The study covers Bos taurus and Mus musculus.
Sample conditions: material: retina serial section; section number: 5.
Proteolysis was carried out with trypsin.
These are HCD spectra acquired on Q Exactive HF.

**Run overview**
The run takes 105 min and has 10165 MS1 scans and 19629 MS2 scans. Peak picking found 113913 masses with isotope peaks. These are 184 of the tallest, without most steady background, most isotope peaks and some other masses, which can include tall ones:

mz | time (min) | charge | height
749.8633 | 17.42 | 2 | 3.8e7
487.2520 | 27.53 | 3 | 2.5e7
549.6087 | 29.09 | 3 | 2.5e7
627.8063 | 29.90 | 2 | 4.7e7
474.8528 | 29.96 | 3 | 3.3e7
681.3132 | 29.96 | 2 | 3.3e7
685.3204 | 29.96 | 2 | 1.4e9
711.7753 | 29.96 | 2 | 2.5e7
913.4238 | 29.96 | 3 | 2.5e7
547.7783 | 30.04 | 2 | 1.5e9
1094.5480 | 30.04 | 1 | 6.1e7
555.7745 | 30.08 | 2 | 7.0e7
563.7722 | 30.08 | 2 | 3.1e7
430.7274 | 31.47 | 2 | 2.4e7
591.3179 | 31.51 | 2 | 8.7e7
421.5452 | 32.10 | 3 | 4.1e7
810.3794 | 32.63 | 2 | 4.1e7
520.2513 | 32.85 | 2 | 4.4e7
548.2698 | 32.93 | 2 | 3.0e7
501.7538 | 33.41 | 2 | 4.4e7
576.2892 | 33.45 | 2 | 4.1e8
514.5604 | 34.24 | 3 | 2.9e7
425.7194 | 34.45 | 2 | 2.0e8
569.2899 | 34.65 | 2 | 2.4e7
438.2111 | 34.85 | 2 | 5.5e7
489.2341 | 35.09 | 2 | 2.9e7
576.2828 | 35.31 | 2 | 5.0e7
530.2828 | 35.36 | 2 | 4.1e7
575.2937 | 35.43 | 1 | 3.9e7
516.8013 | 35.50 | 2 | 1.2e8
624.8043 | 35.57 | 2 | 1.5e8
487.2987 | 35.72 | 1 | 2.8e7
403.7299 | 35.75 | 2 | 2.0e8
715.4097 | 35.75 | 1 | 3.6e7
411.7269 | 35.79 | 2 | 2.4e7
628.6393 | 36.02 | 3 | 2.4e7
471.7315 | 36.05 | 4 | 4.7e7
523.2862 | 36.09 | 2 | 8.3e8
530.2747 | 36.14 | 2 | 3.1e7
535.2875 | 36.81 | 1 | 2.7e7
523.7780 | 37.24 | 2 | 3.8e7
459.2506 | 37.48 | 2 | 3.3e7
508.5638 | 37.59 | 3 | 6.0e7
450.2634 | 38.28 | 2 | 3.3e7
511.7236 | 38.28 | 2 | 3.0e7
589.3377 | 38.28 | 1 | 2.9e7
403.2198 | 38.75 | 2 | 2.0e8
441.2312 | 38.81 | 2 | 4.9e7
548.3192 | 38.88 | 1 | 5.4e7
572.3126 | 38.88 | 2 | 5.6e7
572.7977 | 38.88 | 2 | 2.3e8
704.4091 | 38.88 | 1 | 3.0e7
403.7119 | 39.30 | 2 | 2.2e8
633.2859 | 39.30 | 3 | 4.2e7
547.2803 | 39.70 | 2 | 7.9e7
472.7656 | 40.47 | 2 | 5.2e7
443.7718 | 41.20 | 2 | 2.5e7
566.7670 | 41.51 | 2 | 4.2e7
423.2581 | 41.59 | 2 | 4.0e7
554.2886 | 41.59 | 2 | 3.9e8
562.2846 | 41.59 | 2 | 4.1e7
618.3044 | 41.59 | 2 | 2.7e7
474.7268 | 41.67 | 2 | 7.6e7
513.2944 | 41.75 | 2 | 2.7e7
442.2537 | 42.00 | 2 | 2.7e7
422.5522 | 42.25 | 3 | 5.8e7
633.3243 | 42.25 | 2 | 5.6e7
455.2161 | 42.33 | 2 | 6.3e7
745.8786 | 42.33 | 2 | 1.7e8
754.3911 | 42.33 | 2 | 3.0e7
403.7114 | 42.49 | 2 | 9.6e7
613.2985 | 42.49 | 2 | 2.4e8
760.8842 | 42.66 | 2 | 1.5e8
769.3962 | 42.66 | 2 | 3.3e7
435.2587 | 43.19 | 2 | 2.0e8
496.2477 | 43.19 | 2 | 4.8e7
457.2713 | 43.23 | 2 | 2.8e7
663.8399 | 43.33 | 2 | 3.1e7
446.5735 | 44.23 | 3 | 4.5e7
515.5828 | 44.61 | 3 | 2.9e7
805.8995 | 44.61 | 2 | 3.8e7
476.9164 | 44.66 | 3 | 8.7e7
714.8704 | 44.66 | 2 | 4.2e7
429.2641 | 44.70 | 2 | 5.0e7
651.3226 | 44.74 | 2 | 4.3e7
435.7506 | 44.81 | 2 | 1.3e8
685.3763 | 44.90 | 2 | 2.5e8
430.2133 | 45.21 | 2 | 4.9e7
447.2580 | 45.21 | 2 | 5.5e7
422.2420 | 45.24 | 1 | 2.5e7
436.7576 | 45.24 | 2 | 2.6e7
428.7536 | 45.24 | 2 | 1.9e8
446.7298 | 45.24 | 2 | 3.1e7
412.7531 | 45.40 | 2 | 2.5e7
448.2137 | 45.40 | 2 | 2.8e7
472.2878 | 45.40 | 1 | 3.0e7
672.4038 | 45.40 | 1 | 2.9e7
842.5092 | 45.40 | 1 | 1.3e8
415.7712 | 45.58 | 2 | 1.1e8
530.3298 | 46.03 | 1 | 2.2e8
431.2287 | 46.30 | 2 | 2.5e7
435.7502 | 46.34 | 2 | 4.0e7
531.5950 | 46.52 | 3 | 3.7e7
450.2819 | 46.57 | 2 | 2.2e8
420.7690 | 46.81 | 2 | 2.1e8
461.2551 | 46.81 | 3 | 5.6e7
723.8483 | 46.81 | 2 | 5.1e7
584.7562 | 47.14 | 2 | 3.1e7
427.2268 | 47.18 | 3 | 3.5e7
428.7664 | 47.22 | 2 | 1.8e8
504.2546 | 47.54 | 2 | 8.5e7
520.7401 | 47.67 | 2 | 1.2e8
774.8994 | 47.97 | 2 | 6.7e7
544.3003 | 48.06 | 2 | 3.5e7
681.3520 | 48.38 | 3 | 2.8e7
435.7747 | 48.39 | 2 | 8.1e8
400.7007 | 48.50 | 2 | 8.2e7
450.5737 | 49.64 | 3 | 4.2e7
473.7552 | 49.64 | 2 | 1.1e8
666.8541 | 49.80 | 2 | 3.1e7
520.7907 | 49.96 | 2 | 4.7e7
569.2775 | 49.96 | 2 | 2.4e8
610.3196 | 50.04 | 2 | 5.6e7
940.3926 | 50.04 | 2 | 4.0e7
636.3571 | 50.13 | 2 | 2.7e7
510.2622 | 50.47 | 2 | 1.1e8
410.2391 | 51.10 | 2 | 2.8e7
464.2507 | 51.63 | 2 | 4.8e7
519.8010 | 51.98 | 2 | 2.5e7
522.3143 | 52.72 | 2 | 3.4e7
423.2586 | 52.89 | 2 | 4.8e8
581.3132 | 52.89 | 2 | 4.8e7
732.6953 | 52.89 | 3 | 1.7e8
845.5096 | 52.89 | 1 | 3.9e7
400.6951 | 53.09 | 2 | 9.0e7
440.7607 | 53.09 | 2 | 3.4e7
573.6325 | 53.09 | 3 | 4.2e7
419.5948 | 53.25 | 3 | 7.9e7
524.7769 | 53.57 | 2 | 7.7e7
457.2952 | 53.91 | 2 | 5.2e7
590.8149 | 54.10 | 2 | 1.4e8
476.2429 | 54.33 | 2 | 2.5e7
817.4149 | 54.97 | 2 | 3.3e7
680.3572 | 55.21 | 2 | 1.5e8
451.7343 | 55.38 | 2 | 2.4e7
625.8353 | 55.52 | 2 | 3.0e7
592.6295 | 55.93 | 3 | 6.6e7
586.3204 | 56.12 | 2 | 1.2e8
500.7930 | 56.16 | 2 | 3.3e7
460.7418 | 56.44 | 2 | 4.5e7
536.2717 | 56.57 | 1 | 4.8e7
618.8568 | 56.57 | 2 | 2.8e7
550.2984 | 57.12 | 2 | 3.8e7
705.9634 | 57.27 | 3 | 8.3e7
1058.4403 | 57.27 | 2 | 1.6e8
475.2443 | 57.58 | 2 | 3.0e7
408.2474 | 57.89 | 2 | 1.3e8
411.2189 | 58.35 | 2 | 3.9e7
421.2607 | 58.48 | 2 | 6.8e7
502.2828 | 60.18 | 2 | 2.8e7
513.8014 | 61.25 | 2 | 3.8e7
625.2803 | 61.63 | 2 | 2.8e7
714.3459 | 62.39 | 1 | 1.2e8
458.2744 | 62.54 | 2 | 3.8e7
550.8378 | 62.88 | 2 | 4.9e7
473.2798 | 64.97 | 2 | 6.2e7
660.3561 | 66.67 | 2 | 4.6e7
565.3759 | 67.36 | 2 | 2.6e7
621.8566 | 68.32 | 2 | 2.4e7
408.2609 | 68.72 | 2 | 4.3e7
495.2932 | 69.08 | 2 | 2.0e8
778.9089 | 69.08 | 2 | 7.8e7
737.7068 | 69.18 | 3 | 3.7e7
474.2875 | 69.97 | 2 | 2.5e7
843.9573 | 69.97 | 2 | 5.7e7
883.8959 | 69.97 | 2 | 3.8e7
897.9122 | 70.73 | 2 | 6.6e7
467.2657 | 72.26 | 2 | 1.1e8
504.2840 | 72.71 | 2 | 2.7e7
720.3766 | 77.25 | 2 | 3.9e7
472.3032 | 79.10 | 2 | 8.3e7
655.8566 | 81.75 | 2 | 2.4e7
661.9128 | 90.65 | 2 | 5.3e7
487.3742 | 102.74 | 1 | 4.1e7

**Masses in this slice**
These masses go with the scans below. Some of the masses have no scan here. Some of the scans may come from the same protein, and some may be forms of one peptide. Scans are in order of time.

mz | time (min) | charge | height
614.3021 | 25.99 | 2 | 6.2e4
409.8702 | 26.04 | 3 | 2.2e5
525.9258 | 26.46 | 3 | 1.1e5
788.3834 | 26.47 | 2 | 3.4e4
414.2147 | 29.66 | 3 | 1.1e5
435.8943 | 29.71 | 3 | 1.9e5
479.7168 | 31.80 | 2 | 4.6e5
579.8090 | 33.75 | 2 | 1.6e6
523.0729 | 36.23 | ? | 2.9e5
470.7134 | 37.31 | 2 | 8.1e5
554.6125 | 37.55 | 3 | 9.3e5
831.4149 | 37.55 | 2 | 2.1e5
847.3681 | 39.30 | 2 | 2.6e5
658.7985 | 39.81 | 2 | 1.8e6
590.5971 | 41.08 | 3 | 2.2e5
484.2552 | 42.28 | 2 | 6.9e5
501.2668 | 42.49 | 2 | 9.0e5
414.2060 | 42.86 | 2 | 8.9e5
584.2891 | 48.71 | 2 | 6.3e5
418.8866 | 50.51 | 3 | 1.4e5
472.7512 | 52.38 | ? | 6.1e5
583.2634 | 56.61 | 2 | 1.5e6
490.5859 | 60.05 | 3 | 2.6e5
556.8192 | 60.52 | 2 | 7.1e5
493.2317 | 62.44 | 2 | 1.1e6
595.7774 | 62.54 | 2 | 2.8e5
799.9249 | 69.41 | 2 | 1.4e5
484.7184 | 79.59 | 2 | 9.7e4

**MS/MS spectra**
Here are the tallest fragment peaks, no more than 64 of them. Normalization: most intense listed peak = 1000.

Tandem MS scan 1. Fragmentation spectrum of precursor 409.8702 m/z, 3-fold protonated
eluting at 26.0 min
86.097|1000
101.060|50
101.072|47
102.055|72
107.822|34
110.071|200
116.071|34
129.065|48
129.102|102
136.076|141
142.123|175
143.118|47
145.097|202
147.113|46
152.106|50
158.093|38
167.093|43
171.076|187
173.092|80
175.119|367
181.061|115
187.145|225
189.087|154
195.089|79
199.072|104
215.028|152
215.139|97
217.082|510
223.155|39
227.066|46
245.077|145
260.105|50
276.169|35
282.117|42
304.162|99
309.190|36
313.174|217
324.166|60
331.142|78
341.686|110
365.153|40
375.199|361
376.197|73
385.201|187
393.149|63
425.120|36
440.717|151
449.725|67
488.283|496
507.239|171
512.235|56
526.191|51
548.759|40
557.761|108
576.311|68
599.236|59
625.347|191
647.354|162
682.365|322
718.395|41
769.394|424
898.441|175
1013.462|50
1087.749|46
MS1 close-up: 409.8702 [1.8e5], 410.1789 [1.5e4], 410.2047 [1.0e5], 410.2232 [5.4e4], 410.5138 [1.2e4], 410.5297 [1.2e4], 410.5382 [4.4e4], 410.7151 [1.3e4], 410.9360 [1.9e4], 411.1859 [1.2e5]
Fragment assignments:
* 175.119 = y1
* 304.162 = y2
* 375.199 = y3
* 488.283 = y4
* 625.347 = y5
* 313.174 = y5++
* 682.365 = y6
* 341.686 = y6++
* 769.394 = y7
* 385.201 = y7++
* 898.441 = y8
* 449.725 = y8++
* 1013.462 = y9
* 507.239 = y9++
* 557.761 = y10++
* 215.139 = b2
* 158.093 = y1-NH3
* 376.197 = y7-H2O++
* 440.717 = y8-H2O++
* 548.759 = y10-H2O++
* 187.145 = a2
* 167.093 = int(GH-CO)
* 189.087 = int(TD-CO)
* 195.089 = int(GH)
* 199.072 = int(TD-H2O)
* 217.082 = int(TD)
* 227.066 = int(DE-H2O)
* 245.077 = int(DE)
* 86.097 = L/I immonium
* 102.055 = E immonium
* 110.071 = H immonium
Candidate sequences:
1. ITDESGHLAER 99%
Protein: YLP motif-containing protein 1 (Ylpm1, D3YWX2)

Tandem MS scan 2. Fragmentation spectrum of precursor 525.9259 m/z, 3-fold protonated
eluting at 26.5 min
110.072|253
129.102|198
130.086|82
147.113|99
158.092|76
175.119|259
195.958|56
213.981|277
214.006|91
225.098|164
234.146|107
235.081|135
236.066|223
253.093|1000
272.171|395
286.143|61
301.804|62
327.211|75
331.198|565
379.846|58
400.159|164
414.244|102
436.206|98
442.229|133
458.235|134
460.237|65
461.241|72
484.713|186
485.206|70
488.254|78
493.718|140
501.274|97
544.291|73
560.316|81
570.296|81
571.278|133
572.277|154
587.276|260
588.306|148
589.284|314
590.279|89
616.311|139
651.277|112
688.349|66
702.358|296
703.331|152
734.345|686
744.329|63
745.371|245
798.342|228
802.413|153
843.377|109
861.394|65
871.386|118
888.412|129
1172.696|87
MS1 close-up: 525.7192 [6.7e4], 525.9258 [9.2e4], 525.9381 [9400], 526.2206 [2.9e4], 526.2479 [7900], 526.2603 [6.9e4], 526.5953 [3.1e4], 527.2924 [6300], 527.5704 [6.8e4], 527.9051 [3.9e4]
Fragment assignments:
* 147.113 = y1
* 234.146 = y2
* 331.198 = y3
* 460.237 = y4
* 589.284 = y5
* 688.349 = y6
* 745.371 = y7
* 327.211 = b3
* 414.244 = b4
* 501.274 = b5
* 588.306 = b6
* 702.358 = b7
* 888.412 = b9
* 129.102 = y1-H2O
* 130.086 = y1-NH3
* 442.229 = y4-H2O
* 570.296 = b6-H2O
* 571.278 = b6-NH3
* 286.143 = b6-NH3++
* 871.386 = b9-NH3
* 436.206 = b9-NH3++
* 560.316 = a6
Candidate sequences:
1. RGISSSNEGVEEPSK 99%
Protein: CDKN2A-interacting protein (Cdkn2aip, Q8BI72)

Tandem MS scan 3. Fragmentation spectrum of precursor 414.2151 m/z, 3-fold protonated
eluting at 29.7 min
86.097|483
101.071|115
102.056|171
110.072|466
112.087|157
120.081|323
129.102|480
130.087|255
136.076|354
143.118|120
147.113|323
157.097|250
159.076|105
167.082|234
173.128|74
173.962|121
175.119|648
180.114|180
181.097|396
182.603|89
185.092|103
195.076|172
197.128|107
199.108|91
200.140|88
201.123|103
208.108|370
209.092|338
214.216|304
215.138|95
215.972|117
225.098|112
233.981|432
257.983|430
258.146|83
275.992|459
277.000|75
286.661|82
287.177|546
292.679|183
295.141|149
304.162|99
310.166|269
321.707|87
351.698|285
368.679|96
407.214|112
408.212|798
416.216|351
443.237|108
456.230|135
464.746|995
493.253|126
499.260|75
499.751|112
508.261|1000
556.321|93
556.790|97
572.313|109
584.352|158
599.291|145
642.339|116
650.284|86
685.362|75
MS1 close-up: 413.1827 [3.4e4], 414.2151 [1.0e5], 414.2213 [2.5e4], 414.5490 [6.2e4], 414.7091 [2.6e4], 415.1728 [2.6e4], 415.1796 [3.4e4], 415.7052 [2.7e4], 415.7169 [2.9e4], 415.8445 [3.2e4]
Fragment assignments:
* 175.119 = y1
* 304.162 = y2
* 287.177 = y4++
* 351.698 = y5++
* 416.216 = y6++
* 464.746 = y7++
* 310.166 = y7+++
* 508.261 = y8++
* 556.790 = y9++
* 443.237 = y3-NH3
* 556.321 = y4-NH3
* 685.362 = y5-NH3
* 407.214 = y6-H2O++
* 456.230 = y7-NH3++
* 499.260 = y8-H2O++
* 499.751 = y8-NH3++
* 208.108 = b2-H2O
* 209.092 = b2-NH3
* 295.141 = b3-H2O
* 650.284 = b6-H2O
* 101.071 = a1
* 408.212 = p-H2O+++
* 157.097 = int(PS-CO)
* 167.082 = int(PS-H2O)
* 185.092 = int(PS)
* 86.097 = L/I immonium
* 102.056 = E immonium
* 112.087 = R-NH3 immonium
Candidate sequences:
1. QPSPEELRER 65%
2. QPSPEEIRER 30%
Mass alone cannot separate the I and L versions.
Protein: Protein PRRC2C (Prrc2c, Q3TLH4)

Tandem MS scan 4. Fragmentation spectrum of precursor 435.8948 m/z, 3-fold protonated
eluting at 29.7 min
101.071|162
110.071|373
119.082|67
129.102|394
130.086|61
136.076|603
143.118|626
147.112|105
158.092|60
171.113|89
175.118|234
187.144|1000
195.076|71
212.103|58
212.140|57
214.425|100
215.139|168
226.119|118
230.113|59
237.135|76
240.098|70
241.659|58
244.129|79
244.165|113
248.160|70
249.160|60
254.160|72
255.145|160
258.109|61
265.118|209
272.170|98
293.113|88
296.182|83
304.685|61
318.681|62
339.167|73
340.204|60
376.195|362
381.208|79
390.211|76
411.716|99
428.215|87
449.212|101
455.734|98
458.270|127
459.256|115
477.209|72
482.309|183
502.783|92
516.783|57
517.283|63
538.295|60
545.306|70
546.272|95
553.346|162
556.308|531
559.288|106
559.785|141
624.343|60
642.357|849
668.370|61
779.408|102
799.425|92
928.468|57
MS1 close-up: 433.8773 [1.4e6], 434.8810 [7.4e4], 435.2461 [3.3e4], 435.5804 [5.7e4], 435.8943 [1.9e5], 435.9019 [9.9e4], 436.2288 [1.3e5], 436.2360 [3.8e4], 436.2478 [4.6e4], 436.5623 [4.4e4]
Fragment assignments:
* 147.112 = y1
* 248.160 = y2
* 459.256 = y4
* 556.308 = y5
* 799.425 = y7
* 928.468 = y8
* 546.272 = y9++
* 215.139 = b2
* 129.102 = y1-H2O
* 130.086 = y1-NH3
* 538.295 = y5-H2O
* 455.734 = y8-H2O++
* 187.144 = a2
* 136.076 = Y immonium
Candidate sequences:
1. TLYEDKPPNTK 99%
Protein: Membrane-associated guanylate kinase, WW and PDZ domain-containing protein 3 (Magi3, Q9EQJ9)

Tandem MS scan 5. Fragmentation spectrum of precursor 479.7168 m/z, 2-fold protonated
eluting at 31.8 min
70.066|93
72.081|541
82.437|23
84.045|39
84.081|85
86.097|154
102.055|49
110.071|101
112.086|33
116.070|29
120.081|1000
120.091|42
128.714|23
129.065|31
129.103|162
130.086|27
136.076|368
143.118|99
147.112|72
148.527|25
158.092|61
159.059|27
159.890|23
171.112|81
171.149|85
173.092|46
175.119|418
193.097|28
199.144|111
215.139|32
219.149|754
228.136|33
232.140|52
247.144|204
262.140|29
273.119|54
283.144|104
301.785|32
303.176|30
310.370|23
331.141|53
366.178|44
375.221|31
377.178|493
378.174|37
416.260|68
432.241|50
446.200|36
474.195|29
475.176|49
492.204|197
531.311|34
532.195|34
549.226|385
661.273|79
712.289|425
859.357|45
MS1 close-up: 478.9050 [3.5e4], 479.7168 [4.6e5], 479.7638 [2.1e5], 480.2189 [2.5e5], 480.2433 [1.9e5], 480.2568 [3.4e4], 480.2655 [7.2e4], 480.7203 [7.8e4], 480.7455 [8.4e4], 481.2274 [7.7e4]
Fragment assignments:
* 175.119 = y1
* 377.178 = y3
* 492.204 = y4
* 549.226 = y5
* 712.289 = y6
* 859.357 = y7
* 247.144 = b2
* 158.092 = y1-NH3
* 273.119 = y2-NH3
* 474.195 = y4-H2O
* 475.176 = y4-NH3
* 532.195 = y5-NH3
* 219.149 = a2
* 72.081 = V immonium
* 112.086 = R-NH3 immonium
* 120.081 = F immonium
* 136.076 = Y immonium
Candidate sequences:
1. VFYGN(deam)SDR 99%
Protein: Retinoschisin (Rs1, Q9Z1L4)

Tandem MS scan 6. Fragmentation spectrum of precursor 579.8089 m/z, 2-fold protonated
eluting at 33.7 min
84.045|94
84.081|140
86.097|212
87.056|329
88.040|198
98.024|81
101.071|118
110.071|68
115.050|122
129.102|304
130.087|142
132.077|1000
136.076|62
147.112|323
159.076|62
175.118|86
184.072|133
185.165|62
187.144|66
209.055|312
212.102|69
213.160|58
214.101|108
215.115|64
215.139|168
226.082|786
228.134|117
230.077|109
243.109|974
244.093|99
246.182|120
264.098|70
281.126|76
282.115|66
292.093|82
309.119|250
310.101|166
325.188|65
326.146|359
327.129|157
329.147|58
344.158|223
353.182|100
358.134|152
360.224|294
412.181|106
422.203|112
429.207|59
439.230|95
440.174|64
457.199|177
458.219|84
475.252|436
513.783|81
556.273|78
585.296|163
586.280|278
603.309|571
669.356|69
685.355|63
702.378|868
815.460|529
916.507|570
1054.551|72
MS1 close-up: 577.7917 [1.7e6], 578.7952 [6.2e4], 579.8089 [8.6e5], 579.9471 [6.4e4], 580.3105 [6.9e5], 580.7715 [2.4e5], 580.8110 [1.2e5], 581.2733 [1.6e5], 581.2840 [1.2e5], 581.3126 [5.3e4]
Fragment assignments:
* 147.112 = y1
* 246.182 = y2
* 360.224 = y3
* 475.252 = y4
* 603.309 = y5
* 702.378 = y6
* 815.460 = y7
* 916.507 = y8
* 243.109 = b2
* 344.158 = b3
* 129.102 = y1-H2O
* 130.087 = y1-NH3
* 458.219 = y4-NH3
* 585.296 = y5-H2O
* 586.280 = y5-NH3
* 685.355 = y6-NH3
* 513.783 = y9-H2O++
* 226.082 = b2-NH3
* 326.146 = b3-H2O
* 327.129 = b3-NH3
* 439.230 = b4-H2O
* 87.056 = a1
* 215.115 = a2
* 185.165 = int(LV-CO)
* 187.144 = int(TL-CO)
* 213.160 = int(LV)
* 215.139 = int(TL)
* 228.134 = int(VQ)
* 230.077 = int(DN)
* 244.093 = int(QD)
* 329.147 = int(DNV)
* 358.134 = int(QDN)
* 84.045 = Q-NH3 immonium
* 84.081 = K-NH3 immonium
* 86.097 = L/I immonium
* 88.040 = D immonium
* 101.071 = Q immonium
Candidate sequences:
1. NQTLVQDNVK 99%
Protein: Aquaporin-1 (Aqp1, Q02013)

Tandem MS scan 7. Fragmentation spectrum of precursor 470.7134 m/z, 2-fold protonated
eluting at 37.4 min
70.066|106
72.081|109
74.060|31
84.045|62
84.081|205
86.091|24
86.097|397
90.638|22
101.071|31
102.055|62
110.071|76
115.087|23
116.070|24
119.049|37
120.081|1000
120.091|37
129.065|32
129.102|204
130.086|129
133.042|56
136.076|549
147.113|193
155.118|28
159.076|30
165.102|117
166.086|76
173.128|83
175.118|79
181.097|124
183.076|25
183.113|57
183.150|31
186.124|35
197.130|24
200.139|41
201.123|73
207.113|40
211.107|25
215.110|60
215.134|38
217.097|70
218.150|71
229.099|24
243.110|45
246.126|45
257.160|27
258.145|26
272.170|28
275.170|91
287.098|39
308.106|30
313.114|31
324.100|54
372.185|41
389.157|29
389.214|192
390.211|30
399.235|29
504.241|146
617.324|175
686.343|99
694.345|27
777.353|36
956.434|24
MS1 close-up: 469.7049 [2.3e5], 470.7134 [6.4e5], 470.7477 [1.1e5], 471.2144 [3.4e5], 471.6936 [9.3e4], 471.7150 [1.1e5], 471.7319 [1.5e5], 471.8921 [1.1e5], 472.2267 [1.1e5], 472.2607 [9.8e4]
Fragment assignments:
* 147.113 = y1
* 218.150 = y2
* 275.170 = y3
* 389.214 = y4
* 504.241 = y5
* 617.324 = y6
* 777.353 = y7
* 324.100 = b2
* 129.102 = y1-H2O
* 130.086 = y1-NH3
* 200.139 = y2-H2O
* 201.123 = y2-NH3
* 257.160 = y3-H2O
* 258.145 = y3-NH3
* 372.185 = y4-NH3
* 243.110 = int(NGA)
* 287.098 = int(DNG)
* 84.081 = K-NH3 immonium
* 86.097 = L/I immonium
* 133.042 = C(cam) immonium
* 136.076 = Y immonium
Candidate sequences:
1. YC(cam)LDNGAK 99%
Protein: Phosphoglycerate kinase (PGK2, A0AAA9SR81, Bos taurus)

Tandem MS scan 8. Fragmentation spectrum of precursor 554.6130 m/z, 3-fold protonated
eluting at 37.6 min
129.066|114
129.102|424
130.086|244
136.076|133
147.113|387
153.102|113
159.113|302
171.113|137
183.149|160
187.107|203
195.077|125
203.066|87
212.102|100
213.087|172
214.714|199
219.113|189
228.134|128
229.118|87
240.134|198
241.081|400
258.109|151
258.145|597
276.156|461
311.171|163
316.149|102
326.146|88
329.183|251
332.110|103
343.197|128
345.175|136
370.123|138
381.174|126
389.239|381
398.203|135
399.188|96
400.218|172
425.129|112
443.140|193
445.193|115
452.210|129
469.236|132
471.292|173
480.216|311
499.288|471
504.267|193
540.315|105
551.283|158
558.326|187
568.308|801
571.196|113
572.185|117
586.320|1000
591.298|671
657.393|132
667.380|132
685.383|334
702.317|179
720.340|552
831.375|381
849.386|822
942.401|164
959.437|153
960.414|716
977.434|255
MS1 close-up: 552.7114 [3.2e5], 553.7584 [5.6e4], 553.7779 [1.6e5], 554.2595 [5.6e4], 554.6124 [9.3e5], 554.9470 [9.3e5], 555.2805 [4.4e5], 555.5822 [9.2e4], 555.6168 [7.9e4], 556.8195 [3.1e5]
Fragment assignments:
* 147.113 = y1
* 276.156 = y2
* 389.239 = y3
* 504.267 = y4
* 591.298 = y5
* 720.340 = y6
* 849.386 = y7
* 977.434 = y8
* 258.145 = b2
* 329.183 = b3
* 400.218 = b4
* 499.288 = b5
* 586.320 = b6
* 685.383 = b7
* 343.197 = b7++
* 129.102 = y1-H2O
* 130.086 = y1-NH3
* 831.375 = y7-H2O
* 959.437 = y8-H2O
* 960.414 = y8-NH3
* 480.216 = y8-H2O++
* 240.134 = b2-H2O
* 311.171 = b3-H2O
* 568.308 = b6-H2O
* 667.380 = b7-H2O
* 471.292 = a5
* 558.326 = a6
* 657.393 = a7
* 159.113 = int(VS-CO)
* 171.113 = int(AV)
* 187.107 = int(VS)
* 203.066 = int(SD)
* 228.134 = int(VQ)
* 229.118 = int(DL)
* 258.109 = int(QE)
* 316.149 = int(SDL)
* 332.110 = int(ESD)
* 445.193 = int(ESDL)
Candidate sequences:
1. KEAAVSVQEESDLEK 99%
Protein: Cytoplasmic dynein 1 intermediate chain 2 (Dync1i2, O88487)

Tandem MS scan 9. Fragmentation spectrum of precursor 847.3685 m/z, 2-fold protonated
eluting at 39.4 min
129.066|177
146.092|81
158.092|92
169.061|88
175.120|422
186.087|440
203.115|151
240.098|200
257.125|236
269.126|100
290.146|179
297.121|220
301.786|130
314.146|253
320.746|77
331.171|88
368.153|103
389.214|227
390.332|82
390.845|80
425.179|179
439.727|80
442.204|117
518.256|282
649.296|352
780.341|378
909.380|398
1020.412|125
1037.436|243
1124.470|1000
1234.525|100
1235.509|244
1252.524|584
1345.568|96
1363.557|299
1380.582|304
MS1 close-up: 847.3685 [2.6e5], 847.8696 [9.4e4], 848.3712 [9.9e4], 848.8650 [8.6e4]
Fragment assignments:
* 175.120 = y1
* 290.146 = y2
* 389.214 = y3
* 518.256 = y4
* 649.296 = y5
* 780.341 = y6
* 909.380 = y7
* 1037.436 = y8
* 1124.470 = y9
* 1252.524 = y10
* 1380.582 = y11
* 129.066 = b2
* 186.087 = b3
* 314.146 = b4
* 442.204 = b5
* 1020.412 = y8-NH3
* 1234.525 = y10-H2O
* 1235.509 = y10-NH3
* 1363.557 = y11-NH3
* 297.121 = b4-NH3
* 425.179 = b5-NH3
* 158.092 = a3
* 257.125 = int(QQ)
Candidate sequences:
1. GAGQQQSQEMMEVDR 99%
Protein: Protein phosphatase 1 regulatory subunit 7 (Ppp1r7, Q3UM45)

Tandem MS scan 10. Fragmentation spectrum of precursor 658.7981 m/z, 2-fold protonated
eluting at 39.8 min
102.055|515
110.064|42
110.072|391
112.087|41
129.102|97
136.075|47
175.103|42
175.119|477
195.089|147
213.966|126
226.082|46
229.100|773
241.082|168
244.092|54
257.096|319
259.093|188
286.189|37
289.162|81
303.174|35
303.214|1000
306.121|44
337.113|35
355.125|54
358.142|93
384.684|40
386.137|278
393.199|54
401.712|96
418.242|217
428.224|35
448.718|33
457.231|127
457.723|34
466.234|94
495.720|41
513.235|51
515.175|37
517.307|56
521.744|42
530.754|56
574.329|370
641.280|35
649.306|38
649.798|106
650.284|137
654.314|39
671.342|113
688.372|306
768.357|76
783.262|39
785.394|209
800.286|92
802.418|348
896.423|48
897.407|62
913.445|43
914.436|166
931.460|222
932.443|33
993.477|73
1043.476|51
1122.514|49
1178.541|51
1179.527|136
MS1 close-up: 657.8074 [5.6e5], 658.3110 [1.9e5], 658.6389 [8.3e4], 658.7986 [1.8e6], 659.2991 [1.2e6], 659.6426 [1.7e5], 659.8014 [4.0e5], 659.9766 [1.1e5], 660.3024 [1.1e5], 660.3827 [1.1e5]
Fragment assignments:
* 175.119 = y1
* 303.214 = y2
* 418.242 = y3
* 517.307 = y4
* 574.329 = y5
* 688.372 = y6
* 802.418 = y7
* 401.712 = y7++
* 931.460 = y8
* 466.234 = y8++
* 530.754 = y9++
* 257.096 = b2
* 386.137 = b3
* 515.175 = b4
* 800.286 = b7
* 286.189 = y2-NH3
* 671.342 = y6-NH3
* 785.394 = y7-NH3
* 393.199 = y7-NH3++
* 913.445 = y8-H2O
* 914.436 = y8-NH3
* 457.231 = y8-H2O++
* 457.723 = y8-NH3++
* 1043.476 = y9-NH3
* 521.744 = y9-H2O++
* 783.262 = b7-NH3
* 229.100 = a2
* 358.142 = a3
* 649.798 = p-H2O++
* 650.284 = p-NH3++
* 226.082 = int(EN-H2O)
* 241.082 = int(EE-H2O)
* 244.092 = int(EN)
* 259.093 = int(EE)
* 102.055 = E immonium
* 112.087 = R-NH3 immonium
Candidate sequences:
1. C(pyrocam)LEENNGVDKR 65%
2. C(pyrocam)IEENNGVDKR 10%
Mass alone cannot separate the I and L versions.
Protein: Excitatory amino acid transporter 1 (Slc1a3, P56564) (or a close relative), if the peptide is right

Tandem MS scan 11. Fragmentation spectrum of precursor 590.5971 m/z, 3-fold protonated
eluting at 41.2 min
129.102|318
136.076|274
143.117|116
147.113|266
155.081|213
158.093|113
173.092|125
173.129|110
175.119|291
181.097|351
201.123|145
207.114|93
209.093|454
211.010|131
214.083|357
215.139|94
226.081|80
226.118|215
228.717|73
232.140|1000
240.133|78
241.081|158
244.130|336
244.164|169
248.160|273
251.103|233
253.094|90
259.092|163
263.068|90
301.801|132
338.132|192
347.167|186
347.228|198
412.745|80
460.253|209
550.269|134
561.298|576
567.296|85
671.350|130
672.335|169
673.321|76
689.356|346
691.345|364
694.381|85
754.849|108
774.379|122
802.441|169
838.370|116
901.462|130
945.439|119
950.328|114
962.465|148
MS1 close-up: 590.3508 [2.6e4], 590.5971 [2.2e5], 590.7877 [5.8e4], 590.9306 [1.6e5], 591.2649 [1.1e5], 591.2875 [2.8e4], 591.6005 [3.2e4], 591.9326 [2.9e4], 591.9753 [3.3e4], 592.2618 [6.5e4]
Fragment assignments:
* 175.119 = y1
* 232.140 = y2
* 347.167 = y3
* 460.253 = y4
* 561.298 = y5
* 689.356 = y6
* 802.441 = y7
* 962.465 = y8
* 550.269 = y9++
* 158.093 = y1-NH3
* 671.350 = y6-H2O
* 672.335 = y6-NH3
* 945.439 = y8-NH3
* 209.093 = b2-H2O
* 338.132 = b3-H2O
* 950.328 = b8-H2O
* 215.139 = int(TL)
* 241.081 = int(EE-H2O)
* 253.094 = int(DH)
* 259.092 = int(EE)
Candidate sequences:
1. EPEEADHC(cam)IQTLDGR 99%
Protein: 17S U2 SnRNP complex component HTATSF1 (Htatsf1, Q8BGC0)

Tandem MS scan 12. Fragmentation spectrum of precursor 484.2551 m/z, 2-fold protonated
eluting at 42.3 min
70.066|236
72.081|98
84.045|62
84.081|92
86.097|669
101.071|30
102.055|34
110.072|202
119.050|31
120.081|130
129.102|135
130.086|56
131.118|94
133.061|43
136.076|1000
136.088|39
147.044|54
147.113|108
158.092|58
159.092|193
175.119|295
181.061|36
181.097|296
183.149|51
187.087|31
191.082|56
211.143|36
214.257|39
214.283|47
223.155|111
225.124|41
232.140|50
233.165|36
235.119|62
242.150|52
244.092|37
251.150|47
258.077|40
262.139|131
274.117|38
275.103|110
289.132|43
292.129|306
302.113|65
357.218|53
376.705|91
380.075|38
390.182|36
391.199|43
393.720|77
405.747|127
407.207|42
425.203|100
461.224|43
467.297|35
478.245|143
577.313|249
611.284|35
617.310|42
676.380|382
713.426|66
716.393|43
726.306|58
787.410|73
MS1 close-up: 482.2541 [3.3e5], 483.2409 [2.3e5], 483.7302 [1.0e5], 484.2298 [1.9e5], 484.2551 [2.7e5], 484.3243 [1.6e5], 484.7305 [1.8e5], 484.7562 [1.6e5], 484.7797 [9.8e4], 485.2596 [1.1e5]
Fragment assignments:
* 175.119 = y1
* 407.207 = y3
* 478.245 = y4
* 577.313 = y5
* 676.380 = y6
* 292.129 = b2
* 391.199 = b3
* 158.092 = y1-NH3
* 289.132 = y2-NH3
* 390.182 = y3-NH3
* 787.410 = y7-NH3
* 393.720 = y7-H2O++
* 274.117 = b2-H2O
* 275.103 = b2-NH3
* 72.081 = V immonium
* 84.045 = Q-NH3 immonium
* 101.071 = Q immonium
* 136.076 = Y immonium
Candidate sequences:
1. YQVVATMR 99%
Protein: Retinol dehydrogenase (Rdh8, D3Z6W3)

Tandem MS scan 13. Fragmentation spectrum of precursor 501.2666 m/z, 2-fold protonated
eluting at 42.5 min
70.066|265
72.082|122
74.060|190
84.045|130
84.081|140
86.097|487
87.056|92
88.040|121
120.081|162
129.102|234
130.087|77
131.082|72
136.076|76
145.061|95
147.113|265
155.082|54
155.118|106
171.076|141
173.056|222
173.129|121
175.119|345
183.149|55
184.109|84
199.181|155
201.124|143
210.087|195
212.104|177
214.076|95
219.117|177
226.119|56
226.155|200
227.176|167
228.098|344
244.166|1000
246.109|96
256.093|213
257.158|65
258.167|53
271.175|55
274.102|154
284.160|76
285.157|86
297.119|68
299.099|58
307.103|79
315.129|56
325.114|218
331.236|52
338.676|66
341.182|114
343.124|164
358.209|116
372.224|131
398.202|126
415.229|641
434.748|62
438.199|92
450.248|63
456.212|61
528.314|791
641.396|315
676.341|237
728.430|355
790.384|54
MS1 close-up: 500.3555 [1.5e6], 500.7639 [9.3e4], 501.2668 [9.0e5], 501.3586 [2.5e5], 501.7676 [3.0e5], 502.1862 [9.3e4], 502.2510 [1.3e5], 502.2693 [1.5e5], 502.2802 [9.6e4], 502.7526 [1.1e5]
Fragment assignments:
* 147.113 = y1
* 244.166 = y2
* 358.209 = y3
* 415.229 = y4
* 528.314 = y5
* 641.396 = y6
* 728.430 = y7
* 173.056 = b2
* 274.102 = b3
* 129.102 = y1-H2O
* 130.087 = y1-NH3
* 226.155 = y2-H2O
* 341.182 = y3-NH3
* 398.202 = y4-NH3
* 434.748 = y9-H2O++
* 256.093 = b3-H2O
* 343.124 = b4-H2O
* 456.212 = b5-H2O
* 88.040 = a1
* 145.061 = a2
* 246.109 = a3
* 173.129 = int(SL-CO)
* 184.109 = int(NP-CO)
* 199.181 = int(LL-CO)
* 201.124 = int(SL)
* 212.104 = int(NP)
* 227.176 = int(LL)
* 285.157 = int(LGN)
* 70.066 = P immonium
* 74.060 = T immonium
* 84.081 = K-NH3 immonium
* 86.097 = L/I immonium
* 87.056 = N immonium
Candidate sequences:
1. DGTSLLGNPK 99%
Protein: Junctional adhesion molecule B (Jam2, Q9JI59)

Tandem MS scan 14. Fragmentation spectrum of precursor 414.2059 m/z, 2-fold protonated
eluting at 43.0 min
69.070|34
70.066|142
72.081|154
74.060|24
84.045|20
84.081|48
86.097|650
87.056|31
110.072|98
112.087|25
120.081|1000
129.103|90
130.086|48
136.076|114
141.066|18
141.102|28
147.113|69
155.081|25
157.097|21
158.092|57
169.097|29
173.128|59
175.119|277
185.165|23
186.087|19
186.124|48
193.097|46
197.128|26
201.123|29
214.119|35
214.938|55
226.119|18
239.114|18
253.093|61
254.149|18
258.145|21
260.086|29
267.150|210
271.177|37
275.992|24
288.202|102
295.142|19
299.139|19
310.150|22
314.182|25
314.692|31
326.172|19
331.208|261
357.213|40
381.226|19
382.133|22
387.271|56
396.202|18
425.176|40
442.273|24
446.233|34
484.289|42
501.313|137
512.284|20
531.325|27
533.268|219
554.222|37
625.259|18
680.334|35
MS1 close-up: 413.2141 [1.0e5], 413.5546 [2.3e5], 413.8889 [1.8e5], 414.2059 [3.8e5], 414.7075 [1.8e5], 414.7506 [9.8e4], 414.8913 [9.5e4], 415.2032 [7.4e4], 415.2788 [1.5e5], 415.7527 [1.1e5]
Fragment assignments:
* 175.119 = y1
* 331.208 = y3
* 446.233 = y4
* 533.268 = y5
* 680.334 = y6
* 295.142 = b2
* 554.222 = b5
* 158.092 = y1-NH3
* 314.182 = y3-NH3
* 267.150 = a2
* 129.103 = int(GV-CO)
* 157.097 = int(GV)
* 260.086 = int(SDG)
* 72.081 = V immonium
* 112.087 = R-NH3 immonium
* 120.081 = F immonium
Candidate sequences:
1. FFSDGVR 99%
Protein: Inosine-5'-monophosphate dehydrogenase 1 (Impdh1, P50096)

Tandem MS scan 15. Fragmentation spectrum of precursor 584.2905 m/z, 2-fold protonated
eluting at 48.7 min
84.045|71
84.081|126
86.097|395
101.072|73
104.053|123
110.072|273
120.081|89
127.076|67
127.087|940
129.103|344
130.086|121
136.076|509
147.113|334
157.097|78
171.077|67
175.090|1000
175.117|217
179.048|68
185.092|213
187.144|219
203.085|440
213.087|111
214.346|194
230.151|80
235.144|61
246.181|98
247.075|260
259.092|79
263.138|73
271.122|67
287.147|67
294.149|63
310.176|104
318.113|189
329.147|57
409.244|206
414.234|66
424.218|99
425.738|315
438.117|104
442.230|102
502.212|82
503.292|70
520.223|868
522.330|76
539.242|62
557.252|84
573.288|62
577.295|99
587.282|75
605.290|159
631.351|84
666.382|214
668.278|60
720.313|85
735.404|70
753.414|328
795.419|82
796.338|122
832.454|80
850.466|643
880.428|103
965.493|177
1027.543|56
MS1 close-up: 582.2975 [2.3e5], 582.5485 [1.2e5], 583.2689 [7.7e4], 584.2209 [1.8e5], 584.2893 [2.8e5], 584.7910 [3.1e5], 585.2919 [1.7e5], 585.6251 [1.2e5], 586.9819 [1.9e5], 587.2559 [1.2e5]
Fragment assignments:
* 147.113 = y1
* 246.181 = y2
* 409.244 = y3
* 522.330 = y4
* 666.382 = y6
* 753.414 = y7
* 850.466 = y8
* 425.738 = y8++
* 965.493 = y9
* 203.085 = b2
* 318.113 = b3
* 129.103 = y1-H2O
* 130.086 = y1-NH3
* 735.404 = y7-H2O
* 832.454 = y8-H2O
* 175.090 = a2
* 157.097 = int(PS-CO)
* 185.092 = int(PS)
* 213.087 = int(DP)
* 235.144 = int(YV-CO)
* 247.075 = int(MD)
* 263.138 = int(YV)
* 329.147 = int(PSGS)
* 442.230 = int(PSGSL)
* 605.290 = int(PSGSLY)
* 84.081 = K-NH3 immonium
* 86.097 = L/I immonium
* 104.053 = M immonium
* 136.076 = Y immonium
Candidate sequences:
1. AMDPSGSLYVK 99%
Protein: Retinol dehydrogenase (Rdh8, D3Z6W3)

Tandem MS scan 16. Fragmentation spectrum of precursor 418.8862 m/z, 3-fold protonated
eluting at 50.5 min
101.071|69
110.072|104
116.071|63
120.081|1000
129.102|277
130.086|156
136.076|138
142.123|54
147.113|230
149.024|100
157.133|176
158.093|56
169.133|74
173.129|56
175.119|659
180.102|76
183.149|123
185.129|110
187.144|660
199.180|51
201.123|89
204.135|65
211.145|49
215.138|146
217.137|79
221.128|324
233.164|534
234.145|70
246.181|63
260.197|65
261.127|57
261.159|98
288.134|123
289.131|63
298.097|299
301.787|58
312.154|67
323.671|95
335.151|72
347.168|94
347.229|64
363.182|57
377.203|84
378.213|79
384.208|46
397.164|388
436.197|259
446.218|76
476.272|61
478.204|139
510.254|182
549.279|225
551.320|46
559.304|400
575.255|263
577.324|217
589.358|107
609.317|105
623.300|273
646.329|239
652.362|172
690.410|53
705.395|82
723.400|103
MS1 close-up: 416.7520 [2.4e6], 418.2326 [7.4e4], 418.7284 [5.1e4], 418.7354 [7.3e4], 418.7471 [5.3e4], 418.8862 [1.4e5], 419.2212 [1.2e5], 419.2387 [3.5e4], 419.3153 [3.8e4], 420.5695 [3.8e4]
Fragment assignments:
* 175.119 = y1
* 335.151 = y2
* 436.197 = y3
* 549.279 = y4
* 646.329 = y5
* 323.671 = y5++
* 298.097 = b2
* 397.164 = b3
* 510.254 = b4
* 609.317 = b5
* 158.093 = y1-NH3
* 110.072 = H immonium
Candidate sequences:
1. C(cam)HVLVPLTC(cam)R 99%
Protein: Protein kinase C zeta type (Prkcz, Q02956)

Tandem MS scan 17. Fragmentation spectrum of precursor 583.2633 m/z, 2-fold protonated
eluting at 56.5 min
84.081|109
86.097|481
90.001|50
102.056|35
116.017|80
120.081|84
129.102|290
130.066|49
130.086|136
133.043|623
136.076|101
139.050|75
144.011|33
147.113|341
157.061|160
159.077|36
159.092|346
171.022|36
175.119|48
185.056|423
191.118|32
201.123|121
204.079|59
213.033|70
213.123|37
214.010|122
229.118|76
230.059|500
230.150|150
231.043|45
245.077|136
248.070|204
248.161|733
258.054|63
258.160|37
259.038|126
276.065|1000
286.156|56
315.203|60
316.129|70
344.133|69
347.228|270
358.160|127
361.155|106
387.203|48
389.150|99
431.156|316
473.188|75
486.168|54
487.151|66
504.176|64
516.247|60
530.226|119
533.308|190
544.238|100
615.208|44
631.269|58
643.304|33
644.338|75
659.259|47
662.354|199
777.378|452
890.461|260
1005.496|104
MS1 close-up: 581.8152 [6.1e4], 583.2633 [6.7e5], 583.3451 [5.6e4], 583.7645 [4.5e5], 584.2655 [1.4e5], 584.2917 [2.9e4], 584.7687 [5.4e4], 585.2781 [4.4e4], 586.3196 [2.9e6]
Fragment assignments:
* 147.113 = y1
* 248.161 = y2
* 347.228 = y3
* 533.308 = y4
* 662.354 = y5
* 777.378 = y6
* 890.461 = y7
* 1005.496 = y8
* 276.065 = b2
* 389.150 = b3
* 504.176 = b4
* 129.102 = y1-H2O
* 130.086 = y1-NH3
* 230.150 = y2-H2O
* 644.338 = y5-H2O
* 258.054 = b2-H2O
* 486.168 = b4-H2O
* 615.208 = b5-H2O
* 133.043 = a1
* 248.070 = a2
* 361.155 = a3
* 201.123 = int(VT)
* 229.118 = int(DI)
* 245.077 = int(DE)
* 258.160 = int(WV-CO)
* 286.156 = int(WV)
* 316.129 = int(EW)
* 358.160 = int(IDE)
* 387.203 = int(WVT)
* 431.156 = int(DEW)
* 473.188 = int(DIDE)
* 516.247 = int(EWVT)
* 530.226 = int(DEWV)
* 544.238 = int(IDEW)
* 84.081 = K-NH3 immonium
* 86.097 = L/I immonium
* 102.056 = E immonium
* 159.092 = W immonium
Candidate sequences:
1. C(cam)DIDEWVTK 99%
Protein: Retinoschisin (Rs1, Q9Z1L4)

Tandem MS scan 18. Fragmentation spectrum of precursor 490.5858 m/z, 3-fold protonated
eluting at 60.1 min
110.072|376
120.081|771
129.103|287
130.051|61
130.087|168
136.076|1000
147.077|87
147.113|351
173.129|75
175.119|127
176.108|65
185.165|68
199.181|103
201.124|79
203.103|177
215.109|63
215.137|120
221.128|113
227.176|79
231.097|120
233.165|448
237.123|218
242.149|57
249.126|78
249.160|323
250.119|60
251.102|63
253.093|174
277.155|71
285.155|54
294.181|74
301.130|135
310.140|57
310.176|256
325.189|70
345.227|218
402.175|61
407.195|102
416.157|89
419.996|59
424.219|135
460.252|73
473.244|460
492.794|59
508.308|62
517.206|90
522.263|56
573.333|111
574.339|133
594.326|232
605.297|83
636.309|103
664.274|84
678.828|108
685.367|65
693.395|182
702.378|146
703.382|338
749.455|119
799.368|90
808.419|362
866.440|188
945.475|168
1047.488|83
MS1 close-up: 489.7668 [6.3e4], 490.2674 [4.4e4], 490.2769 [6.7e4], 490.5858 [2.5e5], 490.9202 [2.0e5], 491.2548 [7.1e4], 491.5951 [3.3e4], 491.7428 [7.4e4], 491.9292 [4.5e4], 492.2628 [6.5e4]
Fragment assignments:
* 147.113 = y1
* 310.176 = y2
* 424.219 = y3
* 594.326 = y5
* 693.395 = y6
* 808.419 = y7
* 945.475 = y8
* 473.244 = y8++
* 605.297 = y10++
* 678.828 = y11++
* 129.103 = y1-H2O
* 130.087 = y1-NH3
* 147.077 = y2-NH3++
* 407.195 = y3-NH3
* 233.165 = a2
* 253.093 = int(HD)
* 285.155 = int(GLN)
* 301.130 = int(YH)
* 402.175 = int(TYH)
* 416.157 = int(YHD)
* 517.206 = int(TYHD)
* 110.072 = H immonium
* 120.081 = F immonium
* 136.076 = Y immonium
Candidate sequences:
1. IFTYHDVGLNYK 99%
Protein: Protein NDRG2 (Ndrg2, Q9QYG0)

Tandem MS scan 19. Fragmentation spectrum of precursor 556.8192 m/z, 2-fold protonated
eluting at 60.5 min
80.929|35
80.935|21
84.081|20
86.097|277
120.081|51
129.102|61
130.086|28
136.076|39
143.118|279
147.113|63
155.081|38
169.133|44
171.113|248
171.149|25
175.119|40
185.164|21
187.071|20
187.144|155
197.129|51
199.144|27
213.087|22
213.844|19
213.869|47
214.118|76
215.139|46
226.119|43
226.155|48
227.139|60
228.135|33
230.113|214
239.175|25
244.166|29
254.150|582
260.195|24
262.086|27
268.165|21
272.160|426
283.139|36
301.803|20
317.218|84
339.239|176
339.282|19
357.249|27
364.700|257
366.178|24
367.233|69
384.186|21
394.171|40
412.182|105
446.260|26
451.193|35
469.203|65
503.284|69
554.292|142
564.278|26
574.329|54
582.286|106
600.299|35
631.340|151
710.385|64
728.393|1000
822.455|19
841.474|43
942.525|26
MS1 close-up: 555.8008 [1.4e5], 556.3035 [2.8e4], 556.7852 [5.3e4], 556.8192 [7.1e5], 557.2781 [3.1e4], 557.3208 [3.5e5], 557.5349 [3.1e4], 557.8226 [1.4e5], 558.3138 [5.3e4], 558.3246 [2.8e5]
Fragment assignments:
* 147.113 = y1
* 260.195 = y2
* 317.218 = y3
* 446.260 = y4
* 503.284 = y5
* 631.340 = y7
* 728.393 = y8
* 364.700 = y8++
* 841.474 = y9
* 942.525 = y10
* 171.113 = b2
* 272.160 = b3
* 129.102 = y1-H2O
* 130.086 = y1-NH3
* 710.385 = y8-H2O
* 254.150 = b3-H2O
* 367.233 = b4-H2O
* 143.118 = a2
* 244.166 = a3
* 155.081 = int(PG)
* 187.071 = int(GE)
* 187.144 = int(LT-CO)
* 197.129 = int(LT-H2O)
* 215.139 = int(LT)
* 226.119 = int(PGA)
* 268.165 = int(LPG)
* 283.139 = int(PGAG)
* 412.182 = int(PGAGE)
* 469.203 = int(PGAGEG)
* 84.081 = K-NH3 immonium
* 86.097 = L/I immonium
Candidate sequences:
1. GLTLPGAGEGIK 99%
Protein: Sodium- and chloride-dependent taurine transporter (Slc6a6, O35316)

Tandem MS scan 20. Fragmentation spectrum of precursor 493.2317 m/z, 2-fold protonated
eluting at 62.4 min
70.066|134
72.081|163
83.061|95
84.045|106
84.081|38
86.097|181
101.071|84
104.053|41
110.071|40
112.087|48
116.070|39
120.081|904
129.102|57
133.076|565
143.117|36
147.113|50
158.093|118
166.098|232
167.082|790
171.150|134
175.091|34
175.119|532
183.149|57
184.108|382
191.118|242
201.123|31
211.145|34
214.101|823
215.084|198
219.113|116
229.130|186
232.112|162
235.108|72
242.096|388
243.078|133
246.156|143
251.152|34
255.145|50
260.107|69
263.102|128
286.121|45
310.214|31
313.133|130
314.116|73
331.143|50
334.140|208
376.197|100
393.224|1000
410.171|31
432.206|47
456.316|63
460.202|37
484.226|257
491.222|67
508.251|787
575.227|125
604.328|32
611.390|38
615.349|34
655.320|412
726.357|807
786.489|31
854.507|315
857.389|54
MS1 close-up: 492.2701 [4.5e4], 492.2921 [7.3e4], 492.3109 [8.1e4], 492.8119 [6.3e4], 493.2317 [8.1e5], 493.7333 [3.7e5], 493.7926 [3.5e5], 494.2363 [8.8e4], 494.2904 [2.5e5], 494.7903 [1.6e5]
Fragment assignments:
* 175.119 = y1
* 246.156 = y2
* 393.224 = y3
* 508.251 = y4
* 655.320 = y5
* 726.357 = y6
* 857.389 = y7
* 260.107 = b2
* 331.143 = b3
* 158.093 = y1-NH3
* 229.130 = y2-NH3
* 376.197 = y3-NH3
* 491.222 = y4-NH3
* 242.096 = b2-H2O
* 243.078 = b2-NH3
* 313.133 = b3-H2O
* 314.116 = b3-NH3
* 460.202 = b4-H2O
* 575.227 = b5-H2O
* 101.071 = a1
* 232.112 = a2
* 484.226 = p-H2O++
* 191.118 = int(AF-CO)
* 219.113 = int(AF)
* 235.108 = int(FD-CO)
* 263.102 = int(FD)
* 334.140 = int(AFD)
* 410.171 = int(FDF)
* 84.045 = Q-NH3 immonium
* 104.053 = M immonium
* 112.087 = R-NH3 immonium
* 120.081 = F immonium
Candidate sequences:
1. QMAFDFAR 99%
Protein: Clathrin coat assembly protein AP180 (Snap91, Q61548)

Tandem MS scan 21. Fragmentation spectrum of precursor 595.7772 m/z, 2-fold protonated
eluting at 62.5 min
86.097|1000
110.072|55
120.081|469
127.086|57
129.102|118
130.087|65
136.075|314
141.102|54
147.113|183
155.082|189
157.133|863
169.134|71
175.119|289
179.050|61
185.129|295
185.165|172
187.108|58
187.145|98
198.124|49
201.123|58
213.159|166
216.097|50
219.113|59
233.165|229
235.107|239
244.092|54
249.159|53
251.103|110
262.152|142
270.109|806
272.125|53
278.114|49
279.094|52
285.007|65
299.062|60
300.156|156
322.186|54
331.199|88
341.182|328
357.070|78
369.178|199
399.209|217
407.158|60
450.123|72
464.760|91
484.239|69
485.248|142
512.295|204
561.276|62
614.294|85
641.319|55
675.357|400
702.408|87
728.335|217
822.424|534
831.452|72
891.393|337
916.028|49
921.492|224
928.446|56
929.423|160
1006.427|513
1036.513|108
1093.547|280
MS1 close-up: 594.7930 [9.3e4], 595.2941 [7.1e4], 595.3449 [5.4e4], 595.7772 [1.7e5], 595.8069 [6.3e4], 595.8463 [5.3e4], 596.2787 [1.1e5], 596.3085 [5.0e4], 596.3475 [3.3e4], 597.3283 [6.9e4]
Fragment assignments:
* 175.119 = y1
* 322.186 = y2
* 485.248 = y3
* 614.294 = y4
* 728.335 = y5
* 891.393 = y6
* 1006.427 = y7
* 185.129 = b2
* 300.156 = b3
* 157.133 = a2
* 216.097 = int(NE-CO)
* 244.092 = int(NE)
* 278.114 = int(YN)
* 407.158 = int(YNE)
* 86.097 = L/I immonium
* 120.081 = F immonium
* 136.075 = Y immonium
Candidate sequences:
1. ALDYNEYFR 99%
Protein: Hypoxanthine-guanine phosphoribosyltransferase (Hprt1, P00493)

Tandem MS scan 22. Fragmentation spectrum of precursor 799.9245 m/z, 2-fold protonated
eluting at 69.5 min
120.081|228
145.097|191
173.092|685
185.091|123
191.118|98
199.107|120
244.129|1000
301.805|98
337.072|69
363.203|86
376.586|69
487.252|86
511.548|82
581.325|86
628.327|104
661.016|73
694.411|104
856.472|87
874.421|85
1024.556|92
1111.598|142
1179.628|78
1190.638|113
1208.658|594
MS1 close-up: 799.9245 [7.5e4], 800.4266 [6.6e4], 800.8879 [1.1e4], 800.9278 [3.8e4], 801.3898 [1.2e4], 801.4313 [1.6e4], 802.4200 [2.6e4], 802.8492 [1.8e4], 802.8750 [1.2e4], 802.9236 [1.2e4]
Fragment assignments:
* 581.325 = y5
* 694.411 = y6
* 1024.556 = y10
* 1111.598 = y11
* 1208.658 = y12
* 173.092 = b2
* 244.129 = b3
* 1190.638 = y12-H2O
* 145.097 = a2
* 185.091 = int(PS)
* 120.081 = F immonium
Candidate sequences:
1. TAAFPSSSGVLYTVAK 90%
Protein: Nesprin-1 (Syne1, Q6ZWR6)

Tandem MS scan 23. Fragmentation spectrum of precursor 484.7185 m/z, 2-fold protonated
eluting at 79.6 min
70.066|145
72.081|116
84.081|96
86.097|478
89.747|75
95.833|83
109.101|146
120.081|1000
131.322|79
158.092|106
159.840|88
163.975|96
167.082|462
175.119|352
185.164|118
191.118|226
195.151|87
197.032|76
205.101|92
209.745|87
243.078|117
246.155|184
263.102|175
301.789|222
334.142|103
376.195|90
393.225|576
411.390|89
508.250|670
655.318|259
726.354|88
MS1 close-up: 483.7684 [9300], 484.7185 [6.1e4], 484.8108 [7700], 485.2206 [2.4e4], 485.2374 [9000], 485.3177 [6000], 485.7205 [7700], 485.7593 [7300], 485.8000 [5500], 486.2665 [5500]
Relative to scan 20, this peptide measures about 17.03 Da lighter. Shared peaks include that scan's y1, y2, y3, y4, y5 and y6. Moved by the same mass: scan 20's b2 to 243.078.
Fragment assignments:
* 175.119 = y1
* 246.155 = y2
* 393.225 = y3
* 508.250 = y4
* 655.318 = y5
* 726.354 = y6
* 243.078 = b2
* 158.092 = y1-NH3
* 376.195 = y3-NH3
* 263.102 = int(FD)
* 334.142 = int(AFD)
* 120.081 = F immonium
Candidate sequences:
1. (pyro)-QMAFDFAR 99%
Protein: Clathrin coat assembly protein AP180 (Snap91, Q61548)

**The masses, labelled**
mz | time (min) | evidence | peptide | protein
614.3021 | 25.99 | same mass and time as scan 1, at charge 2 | ITDESGHLAER | Ylpm1
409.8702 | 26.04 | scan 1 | ITDESGHLAER | Ylpm1
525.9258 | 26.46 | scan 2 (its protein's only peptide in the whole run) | RGISSSNEGVEEPSK | Cdkn2aip (rests on one peptide)
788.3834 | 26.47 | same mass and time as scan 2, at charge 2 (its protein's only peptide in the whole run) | RGISSSNEGVEEPSK | Cdkn2aip (rests on one peptide)
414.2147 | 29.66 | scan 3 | QPSPEELRER (I or L uncertain) | Prrc2c
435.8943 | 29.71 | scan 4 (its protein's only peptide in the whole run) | TLYEDKPPNTK | Magi3 (rests on one peptide)
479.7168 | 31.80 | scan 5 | VFYGN(deam)SDR | Rs1
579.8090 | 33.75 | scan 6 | NQTLVQDNVK | Aqp1
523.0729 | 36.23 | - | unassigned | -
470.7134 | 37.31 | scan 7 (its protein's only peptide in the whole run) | YC(cam)LDNGAK | PGK2 (rests on one peptide)
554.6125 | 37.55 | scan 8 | KEAAVSVQEESDLEK | Dync1i2
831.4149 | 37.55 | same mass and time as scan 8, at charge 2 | KEAAVSVQEESDLEK | Dync1i2
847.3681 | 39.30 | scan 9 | GAGQQQSQEMMEVDR | Ppp1r7
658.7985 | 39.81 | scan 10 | C(pyrocam)LEENNGVDKR (uncertain) | Slc1a3 (or a close relative), if the peptide is right
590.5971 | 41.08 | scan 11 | EPEEADHC(cam)IQTLDGR | Htatsf1
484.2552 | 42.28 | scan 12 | YQVVATMR | Rdh8
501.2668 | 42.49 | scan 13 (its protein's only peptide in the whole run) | DGTSLLGNPK | Jam2 (rests on one peptide)
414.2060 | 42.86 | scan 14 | FFSDGVR | Impdh1
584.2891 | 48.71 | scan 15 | AMDPSGSLYVK | Rdh8
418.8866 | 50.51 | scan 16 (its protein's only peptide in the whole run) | C(cam)HVLVPLTC(cam)R | Prkcz (rests on one peptide)
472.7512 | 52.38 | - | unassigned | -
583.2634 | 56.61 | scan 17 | C(cam)DIDEWVTK | Rs1
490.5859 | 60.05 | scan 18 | IFTYHDVGLNYK | Ndrg2
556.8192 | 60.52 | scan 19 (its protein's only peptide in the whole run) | GLTLPGAGEGIK | Slc6a6 (rests on one peptide)
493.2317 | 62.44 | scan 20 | QMAFDFAR | Snap91
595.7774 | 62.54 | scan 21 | ALDYNEYFR | Hprt1
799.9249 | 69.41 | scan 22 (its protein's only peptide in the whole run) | TAAFPSSSGVLYTVAK | Syne1 (rests on one peptide)
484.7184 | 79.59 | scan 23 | (pyro)-QMAFDFAR | Snap91

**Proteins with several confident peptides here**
- Scans 5 and 17: 2 peptides of Retinoschisin (Rs1, Q9Z1L4). These scans cover residues 142-150 and 175-182 of its 224 residues.
- Scans 12 and 15: 2 peptides of Retinol dehydrogenase (Rdh8, D3Z6W3). These scans cover residues 33-40 and 270-280 of its 317 residues.